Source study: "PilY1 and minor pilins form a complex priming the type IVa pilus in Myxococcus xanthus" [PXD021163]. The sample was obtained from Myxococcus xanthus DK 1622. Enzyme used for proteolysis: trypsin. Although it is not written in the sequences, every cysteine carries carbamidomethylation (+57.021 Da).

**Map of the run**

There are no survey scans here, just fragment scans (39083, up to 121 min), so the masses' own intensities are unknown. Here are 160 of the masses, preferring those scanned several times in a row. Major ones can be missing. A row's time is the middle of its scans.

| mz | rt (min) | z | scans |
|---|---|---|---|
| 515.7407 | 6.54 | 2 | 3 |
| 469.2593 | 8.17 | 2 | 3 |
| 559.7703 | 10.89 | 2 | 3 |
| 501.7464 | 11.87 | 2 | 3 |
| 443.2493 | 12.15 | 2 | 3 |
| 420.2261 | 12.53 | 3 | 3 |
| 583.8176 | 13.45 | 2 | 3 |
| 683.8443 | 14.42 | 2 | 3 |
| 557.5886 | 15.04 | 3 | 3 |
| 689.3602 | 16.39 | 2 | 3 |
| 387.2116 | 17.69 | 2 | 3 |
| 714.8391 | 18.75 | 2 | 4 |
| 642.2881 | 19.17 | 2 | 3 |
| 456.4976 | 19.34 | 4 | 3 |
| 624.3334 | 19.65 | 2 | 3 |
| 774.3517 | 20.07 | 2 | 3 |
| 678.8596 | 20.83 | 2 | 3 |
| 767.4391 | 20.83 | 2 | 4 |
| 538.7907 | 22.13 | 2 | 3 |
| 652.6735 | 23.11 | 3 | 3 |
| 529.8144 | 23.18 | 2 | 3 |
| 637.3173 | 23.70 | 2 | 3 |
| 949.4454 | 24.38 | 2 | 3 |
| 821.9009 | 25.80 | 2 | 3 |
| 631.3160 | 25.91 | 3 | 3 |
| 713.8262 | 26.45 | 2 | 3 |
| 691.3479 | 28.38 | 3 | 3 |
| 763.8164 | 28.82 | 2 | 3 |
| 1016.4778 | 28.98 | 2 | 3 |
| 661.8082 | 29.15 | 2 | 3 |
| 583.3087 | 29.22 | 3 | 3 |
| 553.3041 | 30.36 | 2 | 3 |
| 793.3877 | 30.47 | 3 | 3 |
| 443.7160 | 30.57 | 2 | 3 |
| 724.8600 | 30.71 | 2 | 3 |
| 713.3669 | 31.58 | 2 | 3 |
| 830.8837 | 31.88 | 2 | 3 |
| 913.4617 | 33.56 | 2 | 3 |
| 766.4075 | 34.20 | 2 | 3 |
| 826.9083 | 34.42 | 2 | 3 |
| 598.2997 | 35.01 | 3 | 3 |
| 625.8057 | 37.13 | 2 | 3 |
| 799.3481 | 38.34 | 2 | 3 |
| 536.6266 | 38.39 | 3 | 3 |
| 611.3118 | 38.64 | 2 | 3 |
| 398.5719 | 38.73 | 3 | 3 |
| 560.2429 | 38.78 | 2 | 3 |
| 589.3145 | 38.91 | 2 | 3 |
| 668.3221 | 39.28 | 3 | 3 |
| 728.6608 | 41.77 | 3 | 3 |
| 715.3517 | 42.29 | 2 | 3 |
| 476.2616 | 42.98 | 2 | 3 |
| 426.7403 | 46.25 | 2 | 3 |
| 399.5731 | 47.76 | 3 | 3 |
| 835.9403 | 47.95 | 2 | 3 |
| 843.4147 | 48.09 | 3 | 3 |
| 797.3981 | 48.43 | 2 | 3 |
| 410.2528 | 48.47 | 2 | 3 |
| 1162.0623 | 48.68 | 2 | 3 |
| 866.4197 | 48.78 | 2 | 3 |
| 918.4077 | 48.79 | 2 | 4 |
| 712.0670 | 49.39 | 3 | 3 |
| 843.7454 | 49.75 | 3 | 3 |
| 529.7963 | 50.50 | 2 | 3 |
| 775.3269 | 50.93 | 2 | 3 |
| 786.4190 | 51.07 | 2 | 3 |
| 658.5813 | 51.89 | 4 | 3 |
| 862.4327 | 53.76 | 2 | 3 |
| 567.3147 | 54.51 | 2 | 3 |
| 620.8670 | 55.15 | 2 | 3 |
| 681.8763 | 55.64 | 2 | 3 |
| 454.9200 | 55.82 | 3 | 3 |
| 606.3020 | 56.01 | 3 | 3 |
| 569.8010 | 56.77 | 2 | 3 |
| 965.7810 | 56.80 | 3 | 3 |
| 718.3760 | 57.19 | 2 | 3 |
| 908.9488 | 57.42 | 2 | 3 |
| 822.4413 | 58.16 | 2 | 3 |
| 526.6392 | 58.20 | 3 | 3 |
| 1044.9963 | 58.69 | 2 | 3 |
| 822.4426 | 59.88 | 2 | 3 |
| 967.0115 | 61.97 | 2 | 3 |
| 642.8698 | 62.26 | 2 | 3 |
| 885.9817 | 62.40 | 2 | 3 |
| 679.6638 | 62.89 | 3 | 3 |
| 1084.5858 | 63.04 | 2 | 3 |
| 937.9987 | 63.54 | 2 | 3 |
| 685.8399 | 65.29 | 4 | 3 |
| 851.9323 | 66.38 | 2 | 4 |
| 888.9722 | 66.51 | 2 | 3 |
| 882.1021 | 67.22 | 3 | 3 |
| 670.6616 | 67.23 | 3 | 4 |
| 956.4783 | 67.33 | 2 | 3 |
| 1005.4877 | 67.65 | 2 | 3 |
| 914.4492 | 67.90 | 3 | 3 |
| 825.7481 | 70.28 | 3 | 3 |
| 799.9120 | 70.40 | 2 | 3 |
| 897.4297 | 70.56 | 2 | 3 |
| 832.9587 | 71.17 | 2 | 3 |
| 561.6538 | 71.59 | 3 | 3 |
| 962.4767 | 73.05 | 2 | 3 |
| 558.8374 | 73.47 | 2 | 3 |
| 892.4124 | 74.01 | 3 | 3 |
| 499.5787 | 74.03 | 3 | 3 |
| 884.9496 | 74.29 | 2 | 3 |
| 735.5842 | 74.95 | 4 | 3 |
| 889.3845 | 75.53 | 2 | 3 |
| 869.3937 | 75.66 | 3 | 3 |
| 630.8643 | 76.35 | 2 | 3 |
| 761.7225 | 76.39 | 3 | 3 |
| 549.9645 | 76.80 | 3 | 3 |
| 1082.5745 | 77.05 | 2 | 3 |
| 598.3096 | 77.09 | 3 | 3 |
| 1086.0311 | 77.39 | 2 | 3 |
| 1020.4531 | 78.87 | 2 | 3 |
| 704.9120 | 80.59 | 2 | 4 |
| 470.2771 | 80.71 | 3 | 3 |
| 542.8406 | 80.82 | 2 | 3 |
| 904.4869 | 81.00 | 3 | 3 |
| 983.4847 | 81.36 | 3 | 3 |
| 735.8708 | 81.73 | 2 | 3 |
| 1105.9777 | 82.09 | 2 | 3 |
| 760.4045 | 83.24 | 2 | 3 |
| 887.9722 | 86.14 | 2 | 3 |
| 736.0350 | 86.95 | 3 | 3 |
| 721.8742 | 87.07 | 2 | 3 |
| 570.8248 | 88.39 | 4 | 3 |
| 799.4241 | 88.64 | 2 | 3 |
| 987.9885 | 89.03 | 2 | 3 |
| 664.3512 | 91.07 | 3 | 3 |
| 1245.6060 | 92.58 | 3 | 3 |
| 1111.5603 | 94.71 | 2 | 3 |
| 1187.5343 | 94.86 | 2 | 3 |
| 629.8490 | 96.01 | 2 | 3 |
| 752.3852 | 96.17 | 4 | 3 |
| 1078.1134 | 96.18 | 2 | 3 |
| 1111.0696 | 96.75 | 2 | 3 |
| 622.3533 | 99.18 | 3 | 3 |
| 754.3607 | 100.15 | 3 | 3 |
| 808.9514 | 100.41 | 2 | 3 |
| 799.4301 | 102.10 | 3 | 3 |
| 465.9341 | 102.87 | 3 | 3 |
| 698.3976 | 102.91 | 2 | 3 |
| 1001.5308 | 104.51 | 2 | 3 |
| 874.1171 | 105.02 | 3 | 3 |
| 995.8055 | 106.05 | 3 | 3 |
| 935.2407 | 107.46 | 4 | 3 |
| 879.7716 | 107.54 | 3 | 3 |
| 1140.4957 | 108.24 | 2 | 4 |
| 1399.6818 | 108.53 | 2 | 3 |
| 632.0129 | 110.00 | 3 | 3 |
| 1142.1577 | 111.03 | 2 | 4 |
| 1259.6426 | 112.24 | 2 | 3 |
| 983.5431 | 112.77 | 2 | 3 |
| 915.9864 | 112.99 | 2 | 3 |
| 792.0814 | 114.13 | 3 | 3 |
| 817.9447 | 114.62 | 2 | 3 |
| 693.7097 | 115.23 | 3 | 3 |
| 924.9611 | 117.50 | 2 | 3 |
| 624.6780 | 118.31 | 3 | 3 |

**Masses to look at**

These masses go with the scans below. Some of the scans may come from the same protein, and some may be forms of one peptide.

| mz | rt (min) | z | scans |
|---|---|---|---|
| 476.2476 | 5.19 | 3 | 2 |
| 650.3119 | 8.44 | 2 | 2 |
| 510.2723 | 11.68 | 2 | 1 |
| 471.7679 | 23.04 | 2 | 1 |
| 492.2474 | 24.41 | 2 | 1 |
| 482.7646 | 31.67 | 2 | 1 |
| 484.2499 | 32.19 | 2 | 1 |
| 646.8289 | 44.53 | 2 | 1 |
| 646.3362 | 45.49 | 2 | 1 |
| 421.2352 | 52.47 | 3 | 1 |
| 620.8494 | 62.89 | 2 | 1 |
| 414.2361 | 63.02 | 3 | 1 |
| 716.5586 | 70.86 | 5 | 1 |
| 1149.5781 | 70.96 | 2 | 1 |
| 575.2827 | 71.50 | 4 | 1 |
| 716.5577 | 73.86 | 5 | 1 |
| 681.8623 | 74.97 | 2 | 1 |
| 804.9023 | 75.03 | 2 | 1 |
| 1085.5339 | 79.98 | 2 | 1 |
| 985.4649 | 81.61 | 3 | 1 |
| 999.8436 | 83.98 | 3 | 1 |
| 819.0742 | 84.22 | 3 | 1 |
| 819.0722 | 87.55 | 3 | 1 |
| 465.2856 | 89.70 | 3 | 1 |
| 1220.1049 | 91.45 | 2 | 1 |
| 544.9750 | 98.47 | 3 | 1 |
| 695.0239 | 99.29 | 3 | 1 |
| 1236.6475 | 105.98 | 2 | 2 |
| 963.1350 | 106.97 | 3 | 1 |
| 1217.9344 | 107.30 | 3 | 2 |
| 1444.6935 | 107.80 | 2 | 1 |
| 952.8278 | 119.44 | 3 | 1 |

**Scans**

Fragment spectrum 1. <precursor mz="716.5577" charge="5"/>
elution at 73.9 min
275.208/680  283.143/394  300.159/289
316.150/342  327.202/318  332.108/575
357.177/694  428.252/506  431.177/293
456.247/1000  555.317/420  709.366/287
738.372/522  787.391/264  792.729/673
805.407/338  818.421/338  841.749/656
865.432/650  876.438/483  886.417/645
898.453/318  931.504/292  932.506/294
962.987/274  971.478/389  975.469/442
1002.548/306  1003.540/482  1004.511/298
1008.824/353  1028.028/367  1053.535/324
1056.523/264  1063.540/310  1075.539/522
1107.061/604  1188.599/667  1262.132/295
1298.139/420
Leading candidate: VEAGVVTN[+0.9840]DVAFYSALEEEKHTIAQANAETDKK
Posterior probability: 0.95
Annotation:
  275.208 y2
  300.159 b3
  316.150 internal VTN[+0.9840]
  327.202 internal AGVV
  332.108 internal TN[+0.9840]D
  357.177 b4
  428.252 a5
  431.177 internal VTN[+0.9840]D
  456.247 b5
  555.317 b6
  709.366 y19+++
  738.372 y20+++
  787.391 y7-H2O
  792.729 y21+++
  805.407 y7
  841.749 y22+++
  865.432 y23+++
  876.438 y8
  886.417 b9
  898.453 y24+++
  971.478 y17++
  1004.511 y9
  1008.824 y27+++
  1028.028 y18++
  1056.523 b11
  1063.540 y19++
  1075.539 y10
  1107.061 y20++
  1262.132 y22++

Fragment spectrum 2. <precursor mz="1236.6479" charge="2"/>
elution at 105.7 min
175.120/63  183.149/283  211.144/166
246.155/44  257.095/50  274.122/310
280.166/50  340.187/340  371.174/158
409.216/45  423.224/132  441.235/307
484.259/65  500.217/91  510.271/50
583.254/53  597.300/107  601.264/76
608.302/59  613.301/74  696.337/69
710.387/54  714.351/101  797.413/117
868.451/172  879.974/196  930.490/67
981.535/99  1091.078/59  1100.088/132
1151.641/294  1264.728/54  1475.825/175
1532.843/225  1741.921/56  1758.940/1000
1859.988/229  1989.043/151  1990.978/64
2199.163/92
Leading candidate: ICPIETPEGPNIGLIASLSTYAR
Posterior probability: 0.99
Annotation:
  175.120 y1
  183.149 internal PI-CO
  211.144 internal PI
  246.155 y2
  274.122 b2
  340.187 internal PIE
  371.174 b3
  409.216 y3
  441.235 internal PIET
  484.259 b4
  500.217 internal CPIE
  510.271 y4
  597.300 y5
  608.302 internal PEGPNI
  613.301 b5
  696.337 b6-H2O
  710.387 y6
  714.351 b6
  797.413 y7
  868.451 y8
  879.974 y17++
  930.490 y18++
  981.535 y9
  1091.078 y21-H2O++
  1100.088 y21++
  1151.641 y11
  1264.728 y12
  1475.825 y14
  1532.843 y15
  1741.921 y17-NH3
  1758.940 y17
  1859.988 y18
  1989.043 y19
  2199.163 y21

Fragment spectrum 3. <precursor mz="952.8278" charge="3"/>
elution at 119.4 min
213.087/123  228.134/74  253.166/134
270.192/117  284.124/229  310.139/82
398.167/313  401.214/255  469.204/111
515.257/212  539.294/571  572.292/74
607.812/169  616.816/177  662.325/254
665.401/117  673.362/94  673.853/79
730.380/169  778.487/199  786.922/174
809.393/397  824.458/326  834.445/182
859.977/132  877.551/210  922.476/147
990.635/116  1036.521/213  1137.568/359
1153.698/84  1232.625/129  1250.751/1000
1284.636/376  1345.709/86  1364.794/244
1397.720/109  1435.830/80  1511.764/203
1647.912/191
Leading candidate: LRPGDPPTPETAINLFTNLFFNPER
Posterior probability: 0.99
Annotation:
  213.087 internal DP
  228.134 internal IN
  253.166 b2-NH3
  270.192 b2
  310.139 internal DPP
  401.214 y3
  515.257 y4
  539.294 b5
  572.292 b11-H2O++
  607.812 b12-H2O++
  616.816 b12++
  662.325 y5
  673.362 b13++
  730.380 b14++
  786.922 b15++
  809.393 y6
  834.445 b8
  922.476 y7
  1036.521 y8
  1137.568 y9
  1232.625 b12
  1284.636 y10
  1345.709 b13
  1397.720 y11
  1511.764 y12

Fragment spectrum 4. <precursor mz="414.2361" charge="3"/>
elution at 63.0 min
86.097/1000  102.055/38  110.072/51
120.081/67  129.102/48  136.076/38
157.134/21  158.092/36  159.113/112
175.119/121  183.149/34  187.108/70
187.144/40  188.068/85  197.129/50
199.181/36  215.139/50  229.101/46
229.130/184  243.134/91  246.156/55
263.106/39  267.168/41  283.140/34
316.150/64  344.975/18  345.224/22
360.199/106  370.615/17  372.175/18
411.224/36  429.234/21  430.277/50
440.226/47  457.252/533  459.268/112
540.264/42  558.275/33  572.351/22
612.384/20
Leading candidate: SVELELLPGQR
Posterior probability: 0.99
Annotation:
  86.097 imm L/I
  102.055 imm E
  158.092 y1-NH3
  159.113 a2
  175.119 y1
  187.108 b2
  215.139 internal EL-CO
  229.130 y4++
  243.134 internal EL
  283.140 internal PGQ
  316.150 b3
  360.199 y3
  372.175 internal ELE
  411.224 b4-H2O
  429.234 b4
  440.226 y4-NH3
  457.252 y4
  540.264 b5-H2O
  558.275 b5

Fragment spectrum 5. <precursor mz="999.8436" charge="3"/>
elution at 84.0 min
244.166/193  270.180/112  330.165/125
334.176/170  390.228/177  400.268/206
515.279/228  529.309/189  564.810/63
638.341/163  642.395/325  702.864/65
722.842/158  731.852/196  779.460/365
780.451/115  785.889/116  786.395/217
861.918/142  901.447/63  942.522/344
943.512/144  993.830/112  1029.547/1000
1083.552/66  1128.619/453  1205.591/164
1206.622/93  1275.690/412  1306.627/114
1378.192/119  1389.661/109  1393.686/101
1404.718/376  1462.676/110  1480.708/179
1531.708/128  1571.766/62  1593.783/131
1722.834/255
Leading candidate: SVFPIRDFNETSSLEFVSYHLERPK
Posterior probability: 0.99
Annotation:
  244.166 y2
  330.165 internal SLE
  334.176 b3
  390.228 y6++
  400.268 y3
  515.279 y8++
  529.309 y4
  564.810 y9++
  638.341 y10++
  642.395 y5
  702.864 y11++
  731.852 b13-H2O++
  779.460 y6
  861.918 b15++
  942.522 y7
  993.830 prec-H2O+++
  1029.547 y8
  1128.619 y9
  1205.591 b10
  1275.690 y10
  1306.627 b11
  1393.686 b12
  1404.718 y11
  1462.676 b13-H2O
  1480.708 b13
  1593.783 b14
  1722.834 b15

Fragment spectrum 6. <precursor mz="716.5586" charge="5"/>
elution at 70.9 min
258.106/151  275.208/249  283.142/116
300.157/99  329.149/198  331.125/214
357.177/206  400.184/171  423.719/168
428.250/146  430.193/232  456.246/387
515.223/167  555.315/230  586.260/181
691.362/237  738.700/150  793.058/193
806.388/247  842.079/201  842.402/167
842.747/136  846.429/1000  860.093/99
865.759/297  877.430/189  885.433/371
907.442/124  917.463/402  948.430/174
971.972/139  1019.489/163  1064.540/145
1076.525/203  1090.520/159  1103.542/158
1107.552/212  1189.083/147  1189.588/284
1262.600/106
The same precursor as scan 1, but 3 min earlier. A modification may sit on another residue here, which would move the fragments between the two sites. The peaks in common include that scan's b3, b4, b5, b6 and y2.
Leading candidate: VEAGVVTNDVAFYSALEEEKHTIAQAN[+0.9840]AETDKK
Posterior probability: 0.98
Annotation:
  258.106 internal EAG
  275.208 y2
  300.157 b3
  329.149 internal NDV
  331.125 internal TND
  357.177 b4
  400.184 internal NDVA
  428.250 a5
  430.193 internal VTND
  456.246 b5
  555.315 b6
  691.362 y6
  738.700 y20+++
  793.058 y21+++
  806.388 y7
  842.079 y22+++
  865.759 y23+++
  877.430 y8
  885.433 b9
  907.442 y16++
  971.972 y17++
  1076.525 y10
  1107.552 y20++
  1189.083 y21++
  1189.588 y21++ isotope
  1262.600 y22++

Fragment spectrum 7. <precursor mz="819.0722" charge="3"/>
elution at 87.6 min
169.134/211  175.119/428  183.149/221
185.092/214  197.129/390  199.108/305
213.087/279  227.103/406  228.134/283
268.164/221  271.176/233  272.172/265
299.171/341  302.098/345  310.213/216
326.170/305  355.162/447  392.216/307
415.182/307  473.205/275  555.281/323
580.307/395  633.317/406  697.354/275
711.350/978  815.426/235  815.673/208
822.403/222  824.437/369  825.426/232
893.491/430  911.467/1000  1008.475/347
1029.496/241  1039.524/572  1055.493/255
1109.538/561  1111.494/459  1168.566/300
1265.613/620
Leading candidate: ETLM[+15.9949]LDKLETPEQSIMEIYR
Posterior probability: 0.90
Annotation:
  175.119 y1
  199.108 internal TP
  213.087 b2-H2O
  227.103 internal PE
  326.170 b3-H2O
  355.162 internal PEQ
  473.205 b4-H2O
  555.281 internal PEQSI
  580.307 y4
  633.317 y10++
  711.350 y5
  824.437 y6
  911.467 y7
  1039.524 y8
  1168.566 y9
  1265.613 y10

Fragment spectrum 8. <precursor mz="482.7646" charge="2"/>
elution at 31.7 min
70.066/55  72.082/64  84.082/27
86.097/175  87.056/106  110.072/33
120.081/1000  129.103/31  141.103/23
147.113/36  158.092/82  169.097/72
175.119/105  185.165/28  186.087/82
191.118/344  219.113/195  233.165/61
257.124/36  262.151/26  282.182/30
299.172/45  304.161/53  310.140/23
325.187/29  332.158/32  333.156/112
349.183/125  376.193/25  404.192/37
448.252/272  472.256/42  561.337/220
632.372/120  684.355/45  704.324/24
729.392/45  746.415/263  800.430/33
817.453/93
Leading candidate: FANALVSSR
Posterior probability: 0.99
Annotation:
  72.082 imm V
  86.097 imm L/I
  87.056 imm N
  120.081 imm F
  158.092 y1-NH3
  175.119 y1
  186.087 internal AN
  191.118 a2
  219.113 b2
  257.124 internal ANA
  262.151 y2
  299.172 internal NAL
  332.158 y3-NH3
  333.156 b3
  349.183 y3
  404.192 b4
  448.252 y4
  561.337 y5
  632.372 y6
  729.392 y7-NH3
  746.415 y7
  800.430 y8-NH3
  817.453 y8

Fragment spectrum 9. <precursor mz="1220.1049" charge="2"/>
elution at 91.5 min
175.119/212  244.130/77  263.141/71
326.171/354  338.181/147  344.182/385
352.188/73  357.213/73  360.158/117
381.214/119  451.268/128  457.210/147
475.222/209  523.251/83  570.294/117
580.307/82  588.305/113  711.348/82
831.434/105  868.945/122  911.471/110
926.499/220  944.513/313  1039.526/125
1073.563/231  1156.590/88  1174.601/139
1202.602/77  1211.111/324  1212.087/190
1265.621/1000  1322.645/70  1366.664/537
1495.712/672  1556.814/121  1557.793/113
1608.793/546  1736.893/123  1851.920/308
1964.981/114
Compared with scan 7, the neutral mass is about 16.00 Da lighter. Shared peaks include that scan's y1, y4, y5, y7, y8 and y10.
Leading candidate: ETLMLDKLETPEQSIMEIYR
Posterior probability: 0.90
Annotation:
  175.119 y1
  244.130 internal DK
  326.171 b3-H2O
  338.181 y2
  344.182 b3
  357.213 internal LDK
  360.158 internal MLD
  451.268 y3
  457.210 b4-H2O
  475.222 b4
  570.294 b5-H2O
  580.307 y4
  588.305 b5
  711.348 y5
  831.434 b7
  868.945 y14++
  911.471 y7
  926.499 b8-H2O
  944.513 b8
  1039.526 y8
  1073.563 b9
  1156.590 b10-H2O
  1174.601 b10
  1211.111 prec-H2O++
  1265.621 y10
  1366.664 y11
  1495.712 y12
  1608.793 y13
  1736.893 y14
  1851.920 y15
  1964.981 y16

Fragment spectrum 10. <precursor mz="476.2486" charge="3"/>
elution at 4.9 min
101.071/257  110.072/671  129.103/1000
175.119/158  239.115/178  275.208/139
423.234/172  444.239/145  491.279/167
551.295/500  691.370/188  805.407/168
Leading candidate: HTIAQANAETDKK
Posterior probability: 0.99
Annotation:
  101.071 imm Q
  110.072 imm H
  129.103 y1-H2O
  239.115 b2
  275.208 y2
  423.234 b4
  491.279 y4
  551.295 b5
  691.370 y6
  805.407 y7

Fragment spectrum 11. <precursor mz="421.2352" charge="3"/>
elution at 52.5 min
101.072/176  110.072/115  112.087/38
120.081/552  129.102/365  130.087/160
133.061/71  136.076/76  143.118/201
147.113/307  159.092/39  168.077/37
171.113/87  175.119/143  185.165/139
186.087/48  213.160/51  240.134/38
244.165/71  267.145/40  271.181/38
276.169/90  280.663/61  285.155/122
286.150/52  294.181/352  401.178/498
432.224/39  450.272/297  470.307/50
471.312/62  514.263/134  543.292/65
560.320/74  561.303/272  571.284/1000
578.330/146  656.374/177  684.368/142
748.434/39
Leading candidate: REDLGLQGVFK
Posterior probability: 0.99
Annotation:
  101.072 imm Q
  112.087 imm R-NH3
  120.081 imm F
  129.102 y1-H2O
  130.087 y1-NH3
  143.118 internal LG-CO
  147.113 y1
  171.113 internal LG
  186.087 internal QG
  276.169 y2-H2O
  285.155 internal QGV
  286.150 b2
  294.181 y2
  401.178 b3
  432.224 internal QGVF
  450.272 y4
  514.263 b4
  543.292 a5
  561.303 y5-NH3
  571.284 b5
  578.330 y5
  656.374 a6
  684.368 b6
  748.434 y7

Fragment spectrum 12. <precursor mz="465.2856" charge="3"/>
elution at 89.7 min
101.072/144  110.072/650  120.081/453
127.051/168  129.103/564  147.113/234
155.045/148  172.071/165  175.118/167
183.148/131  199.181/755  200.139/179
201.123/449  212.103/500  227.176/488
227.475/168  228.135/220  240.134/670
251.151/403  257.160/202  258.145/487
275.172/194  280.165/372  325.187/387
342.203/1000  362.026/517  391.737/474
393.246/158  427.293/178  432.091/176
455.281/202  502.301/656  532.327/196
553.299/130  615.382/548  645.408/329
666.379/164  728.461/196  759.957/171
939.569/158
Leading candidate: IIDIPNLINIQK
Posterior probability: 0.99
Annotation:
  101.072 imm Q
  129.103 y1-H2O
  147.113 y1
  199.181 a2
  227.176 b2
  257.160 y2-H2O
  258.145 y2-NH3
  275.172 y2
  325.187 internal IPN
  342.203 b3
  427.293 a4
  455.281 b4
  502.301 y4
  615.382 y5
  666.379 b6
  728.461 y6
  939.569 y8

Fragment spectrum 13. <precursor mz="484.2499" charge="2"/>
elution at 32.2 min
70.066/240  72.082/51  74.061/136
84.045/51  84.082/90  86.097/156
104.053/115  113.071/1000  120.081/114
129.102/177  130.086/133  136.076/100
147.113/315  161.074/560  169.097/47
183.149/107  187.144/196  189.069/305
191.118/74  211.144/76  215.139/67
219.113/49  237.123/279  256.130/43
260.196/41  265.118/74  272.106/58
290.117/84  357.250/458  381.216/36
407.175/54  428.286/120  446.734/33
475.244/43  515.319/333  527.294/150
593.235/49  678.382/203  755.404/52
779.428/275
Leading candidate: GMTYSAPIK
Posterior probability: 0.99
Annotation:
  70.066 imm P
  74.061 imm T
  84.082 imm K-NH3
  86.097 imm L/I
  104.053 imm M
  129.102 y1-H2O
  130.086 y1-NH3
  136.076 imm Y
  147.113 y1
  161.074 a2
  169.097 internal AP
  183.149 internal PI-CO
  189.069 b2
  211.144 internal PI
  237.123 internal TY-CO
  256.130 internal SAP
  260.196 y2
  265.118 internal TY
  272.106 b3-H2O
  290.117 b3
  357.250 y3
  381.216 y7-H2O++
  428.286 y4
  446.734 y8-H2O++
  475.244 prec-H2O++
  515.319 y5
  593.235 b6-H2O
  678.382 y6
  779.428 y7

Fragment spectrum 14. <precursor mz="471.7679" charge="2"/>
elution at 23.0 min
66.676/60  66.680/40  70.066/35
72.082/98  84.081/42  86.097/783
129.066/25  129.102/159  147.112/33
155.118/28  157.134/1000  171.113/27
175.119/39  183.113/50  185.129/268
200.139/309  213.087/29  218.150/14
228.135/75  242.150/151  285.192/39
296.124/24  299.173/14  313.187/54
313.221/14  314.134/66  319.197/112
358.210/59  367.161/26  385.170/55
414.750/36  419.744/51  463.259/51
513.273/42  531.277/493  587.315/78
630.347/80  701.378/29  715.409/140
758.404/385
Leading candidate: ALGAVPDTAK
Posterior probability: 0.99
Annotation:
  70.066 imm P
  72.082 imm V
  84.081 imm K-NH3
  86.097 imm L/I
  129.066 internal GA
  129.102 y1-H2O
  147.112 y1
  157.134 a2
  171.113 internal LG
  185.129 b2
  200.139 y2-H2O
  213.087 internal PD
  218.150 y2
  228.135 internal GAV
  242.150 b3
  285.192 a4
  296.124 internal PDT-H2O
  313.187 b4
  314.134 internal PDT
  319.197 y3
  385.170 internal PDTA
  531.277 y5
  630.347 y6
  701.378 y7
  758.404 y8

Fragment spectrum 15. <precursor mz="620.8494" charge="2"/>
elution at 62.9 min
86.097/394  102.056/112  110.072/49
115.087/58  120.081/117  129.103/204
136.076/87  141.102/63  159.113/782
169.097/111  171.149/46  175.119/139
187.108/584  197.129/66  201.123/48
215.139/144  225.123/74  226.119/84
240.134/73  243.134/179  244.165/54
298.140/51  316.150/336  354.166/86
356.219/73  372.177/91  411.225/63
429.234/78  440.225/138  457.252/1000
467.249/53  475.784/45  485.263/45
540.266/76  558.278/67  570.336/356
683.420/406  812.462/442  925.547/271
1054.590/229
The same neutral mass as scan 4, in a different charge state and at about the same time. The peaks in common include that scan's b2, b3, b4, b5, y1 and y4.
Leading candidate: SVELELLPGQR
Posterior probability: 0.99
Annotation:
  86.097 imm L/I
  102.056 imm E
  159.113 a2
  169.097 b2-H2O
  175.119 y1
  187.108 b2
  215.139 internal EL-CO
  225.123 internal EL-H2O
  243.134 internal EL
  298.140 b3-H2O
  316.150 b3
  354.166 internal ELE-H2O
  356.219 internal LEL
  372.177 internal ELE
  411.225 b4-H2O
  429.234 b4
  440.225 y4-NH3
  457.252 y4
  485.263 internal ELEL
  540.266 b5-H2O
  558.278 b5
  570.336 y5
  683.420 y6
  812.462 y7
  925.547 y8
  1054.590 y9

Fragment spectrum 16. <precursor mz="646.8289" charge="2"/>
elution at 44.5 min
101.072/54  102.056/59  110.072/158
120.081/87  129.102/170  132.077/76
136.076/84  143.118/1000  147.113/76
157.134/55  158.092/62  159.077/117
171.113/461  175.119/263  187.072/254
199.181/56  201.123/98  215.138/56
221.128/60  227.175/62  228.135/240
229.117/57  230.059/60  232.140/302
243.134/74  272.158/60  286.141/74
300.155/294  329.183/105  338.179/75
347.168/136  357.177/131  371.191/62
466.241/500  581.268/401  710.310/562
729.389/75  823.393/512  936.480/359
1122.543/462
Leading candidate: AVGELLEN[+0.9840]QYR
Posterior probability: 0.98
Annotation:
  101.072 imm Q
  102.056 imm E
  136.076 imm Y
  143.118 a2
  158.092 y1-NH3
  159.077 internal GE-CO
  171.113 b2
  175.119 y1
  187.072 internal GE
  199.181 internal LL-CO
  215.138 internal EL-CO
  227.175 internal LL
  228.135 b3
  243.134 internal EL
  286.141 internal VGE
  300.155 internal GEL
  329.183 a4
  338.179 y2
  357.177 b4
  466.241 y3
  581.268 y4
  710.310 y5
  823.393 y6
  936.480 y7
  1122.543 y9

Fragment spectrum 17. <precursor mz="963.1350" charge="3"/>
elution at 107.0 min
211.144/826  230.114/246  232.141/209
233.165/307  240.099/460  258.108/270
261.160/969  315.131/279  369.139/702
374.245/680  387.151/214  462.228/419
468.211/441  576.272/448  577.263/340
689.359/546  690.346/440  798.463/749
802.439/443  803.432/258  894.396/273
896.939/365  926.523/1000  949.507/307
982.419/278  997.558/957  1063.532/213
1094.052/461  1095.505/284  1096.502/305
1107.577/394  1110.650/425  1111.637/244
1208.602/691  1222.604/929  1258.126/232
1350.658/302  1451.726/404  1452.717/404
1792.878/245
Leading candidate: EQEVYFGEIPLMTQN[+0.9840]GTFIINGTER
Posterior probability: 0.99
Annotation:
  211.144 internal IP
  230.114 a2
  233.165 internal FI-CO
  240.099 b2-H2O
  258.108 b2
  261.160 internal FI
  369.139 b3-H2O
  374.245 internal FII
  387.151 b3
  462.228 y4
  468.211 b4-H2O
  576.272 y5
  689.359 y6
  802.439 y7
  896.939 y16++
  949.507 y8
  982.419 b8
  1095.505 b9
  1096.502 b9 isotope
  1107.577 y10
  1222.604 y11
  1350.658 y12
  1451.726 y13
  1452.717 y13 isotope
  1792.878 y16

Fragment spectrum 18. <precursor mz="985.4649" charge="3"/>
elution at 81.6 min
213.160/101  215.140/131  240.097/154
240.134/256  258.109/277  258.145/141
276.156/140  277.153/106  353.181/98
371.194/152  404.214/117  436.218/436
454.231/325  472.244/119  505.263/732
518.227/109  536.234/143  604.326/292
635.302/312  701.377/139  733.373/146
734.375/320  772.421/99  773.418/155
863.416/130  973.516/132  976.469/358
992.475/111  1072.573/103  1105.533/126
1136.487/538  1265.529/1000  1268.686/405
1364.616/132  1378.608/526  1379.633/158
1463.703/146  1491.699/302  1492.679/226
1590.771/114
Leading candidate: VSAYDVVEETN[+0.9840]GVVLLECNEEVTQEK
Posterior probability: 0.90
Annotation:
  213.160 internal VL
  240.097 internal QE-H2O
  240.134 b3-H2O
  258.109 internal QE
  258.145 b3
  276.156 y2
  371.194 internal N[+0.9840]GVV
  404.214 y3
  505.263 y4
  518.227 b5-H2O
  536.234 b5
  604.326 y5
  635.302 b6
  733.373 y6
  734.375 b7
  863.416 b8
  976.469 y8
  992.475 b9
  1136.487 y9
  1364.616 b13
  1378.608 y11
  1463.703 b14
  1491.699 y12
  1590.771 y13

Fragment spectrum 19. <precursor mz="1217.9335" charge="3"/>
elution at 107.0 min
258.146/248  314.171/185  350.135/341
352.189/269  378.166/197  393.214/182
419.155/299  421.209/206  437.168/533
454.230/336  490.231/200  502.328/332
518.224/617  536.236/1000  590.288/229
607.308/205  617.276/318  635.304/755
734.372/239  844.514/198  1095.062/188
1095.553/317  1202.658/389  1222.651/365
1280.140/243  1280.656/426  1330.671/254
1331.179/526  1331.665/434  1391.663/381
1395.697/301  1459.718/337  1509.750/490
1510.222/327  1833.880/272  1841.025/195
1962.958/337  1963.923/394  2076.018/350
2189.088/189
Against scan 18, this peptide measures about 697.41 Da heavier. The peaks in common include that scan's b3, b5, b6 and b7. Shifted by that mass: scan 18's y4 to 1202.658 (y10 here), y9 to 1833.880 (y15 here), y11 to 2076.018 (y17 here), y12 to 2189.088 (y18 here).
Leading candidate: VSAYDVVEETN[+0.9840]GVVLLECNEEVTQEKVDELLK
Posterior probability: 0.90
Annotation:
  258.146 b3
  314.171 internal DVV
  350.135 internal AYD
  378.166 internal YDV
  393.214 a4
  421.209 b4
  437.168 internal SAYD
  502.328 y4
  518.224 b5-H2O
  536.236 b5
  607.308 a6
  635.304 b6
  734.372 b7
  844.514 y7
  1095.062 y18++
  1202.658 y10
  1222.651 y21++
  1280.140 y22++
  1330.671 y23++
  1331.179 y23++ isotope
  1459.718 y25++
  1833.880 y15
  1962.958 y16
  2076.018 y17
  2189.088 y18

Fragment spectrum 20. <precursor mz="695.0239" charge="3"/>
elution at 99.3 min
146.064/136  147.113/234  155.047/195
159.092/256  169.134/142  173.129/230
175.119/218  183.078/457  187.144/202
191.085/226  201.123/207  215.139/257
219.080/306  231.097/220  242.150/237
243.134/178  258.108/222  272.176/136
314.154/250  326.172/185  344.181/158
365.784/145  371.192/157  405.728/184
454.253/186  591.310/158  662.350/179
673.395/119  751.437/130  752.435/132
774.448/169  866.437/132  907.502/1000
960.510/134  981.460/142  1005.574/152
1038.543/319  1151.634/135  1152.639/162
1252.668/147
Leading candidate: MSLQEIETLMPHDLINAK
Posterior probability: 0.90
Annotation:
  147.113 y1
  191.085 a2
  201.123 y2-NH3
  219.080 b2
  314.154 b3-H2O
  326.172 internal IET-H2O
  344.181 internal IET
  371.192 internal LQE
  405.728 y7++
  454.253 y8++
  673.395 y6
  907.502 y8
  1038.543 y9
  1151.634 y10
  1152.639 y10 isotope
  1252.668 y11

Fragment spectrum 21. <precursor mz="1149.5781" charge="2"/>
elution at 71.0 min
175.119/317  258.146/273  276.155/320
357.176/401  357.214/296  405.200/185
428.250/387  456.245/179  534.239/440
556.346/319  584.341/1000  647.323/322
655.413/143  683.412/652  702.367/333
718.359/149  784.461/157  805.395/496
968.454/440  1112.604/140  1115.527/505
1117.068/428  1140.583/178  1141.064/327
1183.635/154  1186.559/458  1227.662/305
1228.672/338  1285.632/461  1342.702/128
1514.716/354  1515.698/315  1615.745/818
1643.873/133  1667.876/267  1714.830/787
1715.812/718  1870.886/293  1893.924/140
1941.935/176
Leading candidate: KVEAGVVTNDVAFYSALEEEK
Posterior probability: 0.99
Annotation:
  258.146 y2-H2O
  276.155 y2
  357.176 internal VEAG
  357.214 b3
  405.200 y3
  428.250 b4
  534.239 y4
  556.346 a6
  584.341 b6
  647.323 y5
  655.413 a7
  683.412 b7
  718.359 y6
  784.461 b8
  805.395 y7
  968.454 y8
  1112.604 b11
  1115.527 y9
  1140.583 prec-H2O++
  1141.064 prec-NH3++
  1183.635 b12
  1186.559 y10
  1285.632 y11
  1514.716 y13
  1615.745 y14
  1714.830 y15
  1870.886 y17
  1893.924 b18
  1941.935 y18

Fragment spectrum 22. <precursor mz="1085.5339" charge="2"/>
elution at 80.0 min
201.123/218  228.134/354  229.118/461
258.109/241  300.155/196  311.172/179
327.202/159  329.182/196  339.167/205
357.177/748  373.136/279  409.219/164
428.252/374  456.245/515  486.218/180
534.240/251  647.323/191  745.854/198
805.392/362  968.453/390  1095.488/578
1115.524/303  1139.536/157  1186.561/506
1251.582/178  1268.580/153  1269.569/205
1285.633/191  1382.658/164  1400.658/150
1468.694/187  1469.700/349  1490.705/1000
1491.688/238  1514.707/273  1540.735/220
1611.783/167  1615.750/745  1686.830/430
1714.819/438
Compared with scan 21, the neutral mass is about 128.09 Da lighter. The peaks in common include scan 21's y7, y8, y9, y10, y11, y13, y14 and y15. Shifted by that mass: that scan's b3 to 229.118 (b2 here), b4 to 300.155 (b3 here), b6 to 456.245 (b5 here).
Leading candidate: VEAGVVTNDVAFYSALEEEK
Posterior probability: 0.99
Annotation:
  201.123 a2
  228.134 internal AGV
  229.118 b2
  258.109 internal EAG
  300.155 b3
  327.202 internal AGVV
  329.182 a4
  339.167 b4-H2O
  357.177 b4
  428.252 a5
  456.245 b5
  534.240 y4
  647.323 y5
  805.392 y7
  968.453 y8
  1115.524 y9
  1186.561 y10
  1285.633 y11
  1382.658 y12-H2O
  1400.658 y12
  1514.707 y13
  1615.750 y14
  1714.819 y15

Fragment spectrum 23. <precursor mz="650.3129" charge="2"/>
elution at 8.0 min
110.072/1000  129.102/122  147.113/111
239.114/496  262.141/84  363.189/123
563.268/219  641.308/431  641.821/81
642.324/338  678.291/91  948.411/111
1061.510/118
Leading candidate: HTIAQAN[+0.9840]AETDK
Posterior probability: 0.98
Annotation:
  110.072 imm H
  129.102 y1-H2O
  147.113 y1
  239.114 b2
  262.141 y2
  363.189 y3
  563.268 y5
  641.308 prec-H2O++
  678.291 y6
  948.411 y9
  1061.510 y10

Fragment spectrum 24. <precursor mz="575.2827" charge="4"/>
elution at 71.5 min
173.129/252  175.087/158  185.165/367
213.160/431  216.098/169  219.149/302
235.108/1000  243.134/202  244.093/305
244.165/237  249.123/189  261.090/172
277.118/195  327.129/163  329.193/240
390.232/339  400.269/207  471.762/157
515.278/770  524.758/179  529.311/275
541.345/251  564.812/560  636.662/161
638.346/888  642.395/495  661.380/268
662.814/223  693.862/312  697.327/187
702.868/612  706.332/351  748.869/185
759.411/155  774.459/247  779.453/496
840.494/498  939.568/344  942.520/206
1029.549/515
Compared with scan 5, this peptide measures about 699.41 Da lighter. Recurring here: that scan's y6, y6++, y7, y8, y8++, y9++, y10++ and y11++.
Leading candidate: DFNETSSLEFVSYHLERPK
Posterior probability: 0.99
Annotation:
  216.098 internal NE-CO
  235.108 a2
  243.134 internal LE
  244.093 internal NE
  244.165 y2
  249.123 internal EF-CO
  277.118 internal EF
  390.232 y6++
  400.269 y3
  471.762 y7++
  515.278 y8++
  529.311 y4
  564.812 y9++
  638.346 y10++
  642.395 y5
  693.862 y11-H2O++
  702.868 y11++
  759.411 y12++
  779.453 y6
  942.520 y7
  1029.549 y8

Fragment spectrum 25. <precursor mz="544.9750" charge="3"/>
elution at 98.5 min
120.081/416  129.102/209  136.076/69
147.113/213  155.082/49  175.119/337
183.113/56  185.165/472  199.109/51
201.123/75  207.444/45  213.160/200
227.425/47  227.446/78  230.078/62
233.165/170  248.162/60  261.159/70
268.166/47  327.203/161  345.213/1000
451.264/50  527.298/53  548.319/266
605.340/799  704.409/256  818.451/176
Leading candidate: VLFIDNLNVGPYLR
Posterior probability: 0.99
Annotation:
  120.081 imm F
  136.076 imm Y
  155.082 internal GP
  175.119 y1
  185.165 a2
  213.160 b2
  230.078 internal DN
  233.165 internal LF-CO
  261.159 internal LF
  327.203 internal LNV
  451.264 y3
  548.319 y4
  605.340 y5
  704.409 y6
  818.451 y7

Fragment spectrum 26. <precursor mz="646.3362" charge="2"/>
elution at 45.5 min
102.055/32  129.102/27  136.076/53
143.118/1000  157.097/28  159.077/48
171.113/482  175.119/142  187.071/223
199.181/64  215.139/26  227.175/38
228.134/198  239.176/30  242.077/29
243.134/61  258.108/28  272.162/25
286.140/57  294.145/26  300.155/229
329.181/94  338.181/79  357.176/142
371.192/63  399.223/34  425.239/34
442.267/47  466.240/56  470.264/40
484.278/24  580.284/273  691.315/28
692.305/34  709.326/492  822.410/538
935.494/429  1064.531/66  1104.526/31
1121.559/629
Against scan 16, the neutral mass is about 0.99 Da lighter. The peaks in common include scan 16's b2, b3, b4, y1, y2 and y3. Moved by the same mass: scan 16's y4 to 580.284, y5 to 709.326, y6 to 822.410, y7 to 935.494, y9 to 1121.559.
Leading candidate: AVGELLENQYR
Posterior probability: 0.99
Annotation:
  102.055 imm E
  129.102 internal VG-CO
  136.076 imm Y
  143.118 a2
  157.097 internal VG
  159.077 internal GE-CO
  171.113 b2
  175.119 y1
  187.071 internal GE
  199.181 internal LL-CO
  215.139 internal EL-CO
  227.175 internal LL
  228.134 b3
  243.134 internal EL
  286.140 internal VGE
  300.155 internal GEL
  329.181 a4
  338.181 y2
  357.176 b4
  399.223 internal VGEL
  442.267 a5
  466.240 y3
  470.264 b5
  580.284 y4
  691.315 y5-H2O
  692.305 y5-NH3
  709.326 y5
  822.410 y6
  935.494 y7
  1064.531 y8
  1104.526 y9-NH3
  1121.559 y9

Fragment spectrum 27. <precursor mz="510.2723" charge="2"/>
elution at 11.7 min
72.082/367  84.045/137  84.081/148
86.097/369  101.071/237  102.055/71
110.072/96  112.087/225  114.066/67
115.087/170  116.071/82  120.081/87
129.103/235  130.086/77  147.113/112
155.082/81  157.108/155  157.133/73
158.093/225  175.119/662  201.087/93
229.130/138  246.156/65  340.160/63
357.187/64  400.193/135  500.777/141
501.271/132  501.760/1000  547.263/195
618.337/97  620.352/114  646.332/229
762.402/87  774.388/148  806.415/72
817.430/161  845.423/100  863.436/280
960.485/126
Leading candidate: RGGEFVQAR
Posterior probability: 0.99
Annotation:
  72.082 imm V
  84.045 imm E-H2O
  101.071 imm Q
  102.055 imm E
  112.087 imm R-NH3
  120.081 imm F
  157.108 y1-H2O
  158.093 y1-NH3
  175.119 y1
  229.130 y2-NH3
  246.156 y2
  357.187 y3-NH3
  400.193 b4
  501.271 prec-H2O++
  501.760 prec-NH3++
  547.263 b5
  618.337 a6
  620.352 y5
  646.332 b6
  774.388 b7
  806.415 y7
  817.430 a8
  845.423 b8
  863.436 y8

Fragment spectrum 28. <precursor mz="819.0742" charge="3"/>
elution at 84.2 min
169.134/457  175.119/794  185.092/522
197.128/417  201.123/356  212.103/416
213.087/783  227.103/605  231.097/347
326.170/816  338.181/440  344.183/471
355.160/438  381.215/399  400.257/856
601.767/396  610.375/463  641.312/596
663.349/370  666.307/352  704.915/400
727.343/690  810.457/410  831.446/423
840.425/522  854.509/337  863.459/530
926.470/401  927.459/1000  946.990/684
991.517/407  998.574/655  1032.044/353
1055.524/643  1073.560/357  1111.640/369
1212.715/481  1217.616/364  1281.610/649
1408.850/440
Relative to scan 9, the neutral mass is about 16.01 Da heavier. The peaks in common include that scan's b3, b9, y1 and y2. Moved by the same mass: that scan's y5 to 727.343, y7 to 927.459, y8 to 1055.524, y10 to 1281.610.
Leading candidate: ETLMLDKLETPEQSIM[+15.9949]EIYR
Posterior probability: 0.99
Annotation:
  175.119 y1
  213.087 b2-H2O
  231.097 b2
  326.170 b3-H2O
  338.181 y2
  344.183 b3
  355.160 internal PEQ
  641.312 y10++
  663.349 y5-CH4SO
  727.343 y5
  840.425 y6
  863.459 y7-CH4SO
  927.459 y7
  991.517 y8-CH4SO
  1055.524 y8
  1073.560 b9
  1217.616 y10-CH4SO
  1281.610 y10

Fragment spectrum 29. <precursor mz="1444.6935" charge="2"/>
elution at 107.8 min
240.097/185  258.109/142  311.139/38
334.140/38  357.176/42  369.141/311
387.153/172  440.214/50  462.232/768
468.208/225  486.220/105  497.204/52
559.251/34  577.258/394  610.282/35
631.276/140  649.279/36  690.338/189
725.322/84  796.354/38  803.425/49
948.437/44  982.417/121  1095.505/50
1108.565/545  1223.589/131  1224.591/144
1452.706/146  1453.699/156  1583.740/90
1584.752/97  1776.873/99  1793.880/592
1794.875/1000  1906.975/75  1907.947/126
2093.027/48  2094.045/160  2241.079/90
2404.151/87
Leading candidate: EQEVYFGEIPLMTQNGTFIIN[+0.9840]GTER at M+1
Posterior probability: 0.90
Annotation:
  240.097 b2-H2O
  258.109 b2
  311.139 internal YF
  334.140 internal FGE
  357.176 internal QEV
  369.141 b3-H2O
  387.153 b3
  462.232 y4
  468.208 b4-H2O
  486.220 b4
  497.204 internal YFGE
  559.251 y5-H2O
  577.258 y5
  631.276 b5-H2O
  649.279 b5
  690.338 y6
  796.354 b6
  803.425 y7
  982.417 b8
  1095.505 b9
  1108.565 y10

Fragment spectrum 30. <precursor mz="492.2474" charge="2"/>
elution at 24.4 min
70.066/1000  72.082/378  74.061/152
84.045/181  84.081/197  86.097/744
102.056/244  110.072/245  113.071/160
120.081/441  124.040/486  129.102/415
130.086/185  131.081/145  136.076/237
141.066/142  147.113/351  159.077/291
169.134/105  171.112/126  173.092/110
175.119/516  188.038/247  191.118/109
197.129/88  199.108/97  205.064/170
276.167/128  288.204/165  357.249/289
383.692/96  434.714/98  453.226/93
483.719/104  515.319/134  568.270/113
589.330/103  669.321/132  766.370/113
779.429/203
Compared with scan 13, this peptide measures about 16.00 Da heavier. The peaks in common include scan 13's y1, y3, y5 and y7. Shifted by that mass: that scan's b2 to 205.064.
Leading candidate: GM[+15.9949]TYSAPIK
Posterior probability: 0.99
Annotation:
  70.066 imm P
  74.061 imm T
  84.081 imm K-NH3
  86.097 imm L/I
  129.102 y1-H2O
  130.086 y1-NH3
  136.076 imm Y
  141.066 b2-CH4SO
  147.113 y1
  205.064 b2
  357.249 y3
  515.319 y5
  779.429 y7

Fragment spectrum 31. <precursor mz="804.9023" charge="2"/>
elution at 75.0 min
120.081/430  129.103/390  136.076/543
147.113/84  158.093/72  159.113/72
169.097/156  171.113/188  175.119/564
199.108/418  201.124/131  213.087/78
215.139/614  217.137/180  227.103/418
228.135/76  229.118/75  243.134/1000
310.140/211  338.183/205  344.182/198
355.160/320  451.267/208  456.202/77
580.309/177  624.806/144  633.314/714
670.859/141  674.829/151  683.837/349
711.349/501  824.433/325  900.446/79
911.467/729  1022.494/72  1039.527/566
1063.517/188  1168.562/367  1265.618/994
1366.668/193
Relative to scan 9, the neutral mass is about 830.41 Da lighter. Shared peaks include that scan's y2, y3, y4, y5, y7, y8, y10 and y11.
Leading candidate: LETPEQSIMEIYR
Posterior probability: 0.99
Annotation:
  136.076 imm Y
  158.093 y1-NH3
  171.113 internal TP-CO
  175.119 y1
  199.108 internal TP
  201.124 internal SI
  215.139 a2
  227.103 internal PE
  243.134 b2
  338.183 y2
  344.182 b3
  355.160 internal PEQ
  451.267 y3
  580.309 y4
  624.806 y10-NH3++
  633.314 y10++
  674.829 y11-H2O++
  683.837 y11++
  711.349 y5
  824.433 y6
  911.467 y7
  1022.494 y8-NH3
  1039.527 y8
  1168.562 y9
  1265.618 y10
  1366.668 y11

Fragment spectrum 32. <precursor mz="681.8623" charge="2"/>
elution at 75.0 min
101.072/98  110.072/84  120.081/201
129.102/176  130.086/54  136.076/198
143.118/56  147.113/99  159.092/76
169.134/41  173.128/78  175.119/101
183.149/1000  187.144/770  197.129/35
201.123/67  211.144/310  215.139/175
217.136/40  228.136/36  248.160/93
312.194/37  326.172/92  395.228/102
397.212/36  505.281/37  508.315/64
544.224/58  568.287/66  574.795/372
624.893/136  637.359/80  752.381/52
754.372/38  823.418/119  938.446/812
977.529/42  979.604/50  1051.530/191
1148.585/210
Leading candidate: TLPIDADELFTK
Posterior probability: 0.99
Annotation:
  120.081 imm F
  129.102 y1-H2O
  130.086 y1-NH3
  147.113 y1
  183.149 internal LP-CO
  187.144 a2
  197.129 b2-H2O
  211.144 internal LP
  215.139 b2
  248.160 y2
  312.194 b3
  326.172 internal PID
  395.228 y3
  508.315 y4
  574.795 y10++
  637.359 y5
  752.381 y6
  823.418 y7
  938.446 y8
  1051.530 y9
  1148.585 y10

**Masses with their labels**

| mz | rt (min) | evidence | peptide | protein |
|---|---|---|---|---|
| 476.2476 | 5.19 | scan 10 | HTIAQANAETDKK | rpoB |
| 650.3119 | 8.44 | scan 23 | HTIAQAN[+0.9840]AETDK | rpoB |
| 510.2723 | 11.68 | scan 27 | RGGEFVQAR | rpoB |
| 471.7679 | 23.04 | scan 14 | ALGAVPDTAK | rpoB |
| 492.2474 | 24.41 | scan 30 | GM[+15.9949]TYSAPIK | rpoB |
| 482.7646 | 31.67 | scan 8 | FANALVSSR | rpoB |
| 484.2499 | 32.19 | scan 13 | GMTYSAPIK | rpoB |
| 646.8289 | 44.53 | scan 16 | AVGELLEN[+0.9840]QYR | rpoB |
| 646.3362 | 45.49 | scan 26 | AVGELLENQYR | rpoB |
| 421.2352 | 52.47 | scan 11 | REDLGLQGVFK | rpoB |
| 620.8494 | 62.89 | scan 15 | SVELELLPGQR | rpoB |
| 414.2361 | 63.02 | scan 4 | SVELELLPGQR | rpoB |
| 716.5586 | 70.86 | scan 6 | VEAGVVTNDVAFYSALEEEKHTIAQAN[+0.9840]AETDKK | rpoB |
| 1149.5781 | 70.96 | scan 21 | KVEAGVVTNDVAFYSALEEEK | rpoB |
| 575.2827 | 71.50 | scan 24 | DFNETSSLEFVSYHLERPK | rpoB |
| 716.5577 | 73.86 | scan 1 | VEAGVVTN[+0.9840]DVAFYSALEEEKHTIAQANAETDKK | rpoB |
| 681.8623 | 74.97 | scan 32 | TLPIDADELFTK | rpoB |
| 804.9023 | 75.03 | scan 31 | LETPEQSIMEIYR | rpoB |
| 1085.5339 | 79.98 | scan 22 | VEAGVVTNDVAFYSALEEEK | rpoB |
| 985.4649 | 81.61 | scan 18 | VSAYDVVEETN[+0.9840]GVVLLECNEEVTQEK | rpoB |
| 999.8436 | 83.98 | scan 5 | SVFPIRDFNETSSLEFVSYHLERPK | rpoB |
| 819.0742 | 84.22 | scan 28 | ETLMLDKLETPEQSIM[+15.9949]EIYR | rpoB |
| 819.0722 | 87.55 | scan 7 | ETLM[+15.9949]LDKLETPEQSIMEIYR | rpoB |
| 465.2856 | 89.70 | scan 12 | IIDIPNLINIQK | rpoB |
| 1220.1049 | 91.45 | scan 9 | ETLMLDKLETPEQSIMEIYR | rpoB |
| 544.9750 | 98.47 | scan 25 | VLFIDNLNVGPYLR | rpoB |
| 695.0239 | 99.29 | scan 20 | MSLQEIETLMPHDLINAK | rpoB |
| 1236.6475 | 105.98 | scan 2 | ICPIETPEGPNIGLIASLSTYAR | rpoB |
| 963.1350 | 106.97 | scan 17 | EQEVYFGEIPLMTQN[+0.9840]GTFIINGTER | rpoB |
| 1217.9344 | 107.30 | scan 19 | VSAYDVVEETN[+0.9840]GVVLLECNEEVTQEKVDELLK | rpoB |
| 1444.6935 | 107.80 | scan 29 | EQEVYFGEIPLMTQNGTFIIN[+0.9840]GTER at M+1 | rpoB |
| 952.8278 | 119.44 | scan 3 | LRPGDPPTPETAINLFTNLFFNPER | rpoB |

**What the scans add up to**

- Scans 1, 2, 3, 4, 5, 6, 7, 8, 9, 10, 11, 12, 13, 14, 15, 16, 17, 18, 19, 20, 21, 22, 23, 24, 25, 26, 27, 28, 29, 30, 31 and 32: 25 peptides of DNA-directed RNA polymerase subunit beta (rpoB, Q1D7U3). These scans cover residues 21-32, 48-83, 93-101, 125-149, 218-227, 261-271, 306-349, 357-390, 392-416, 477-487, 501-518, 580-602, 615-648 and 651-668 of its 1408 residues.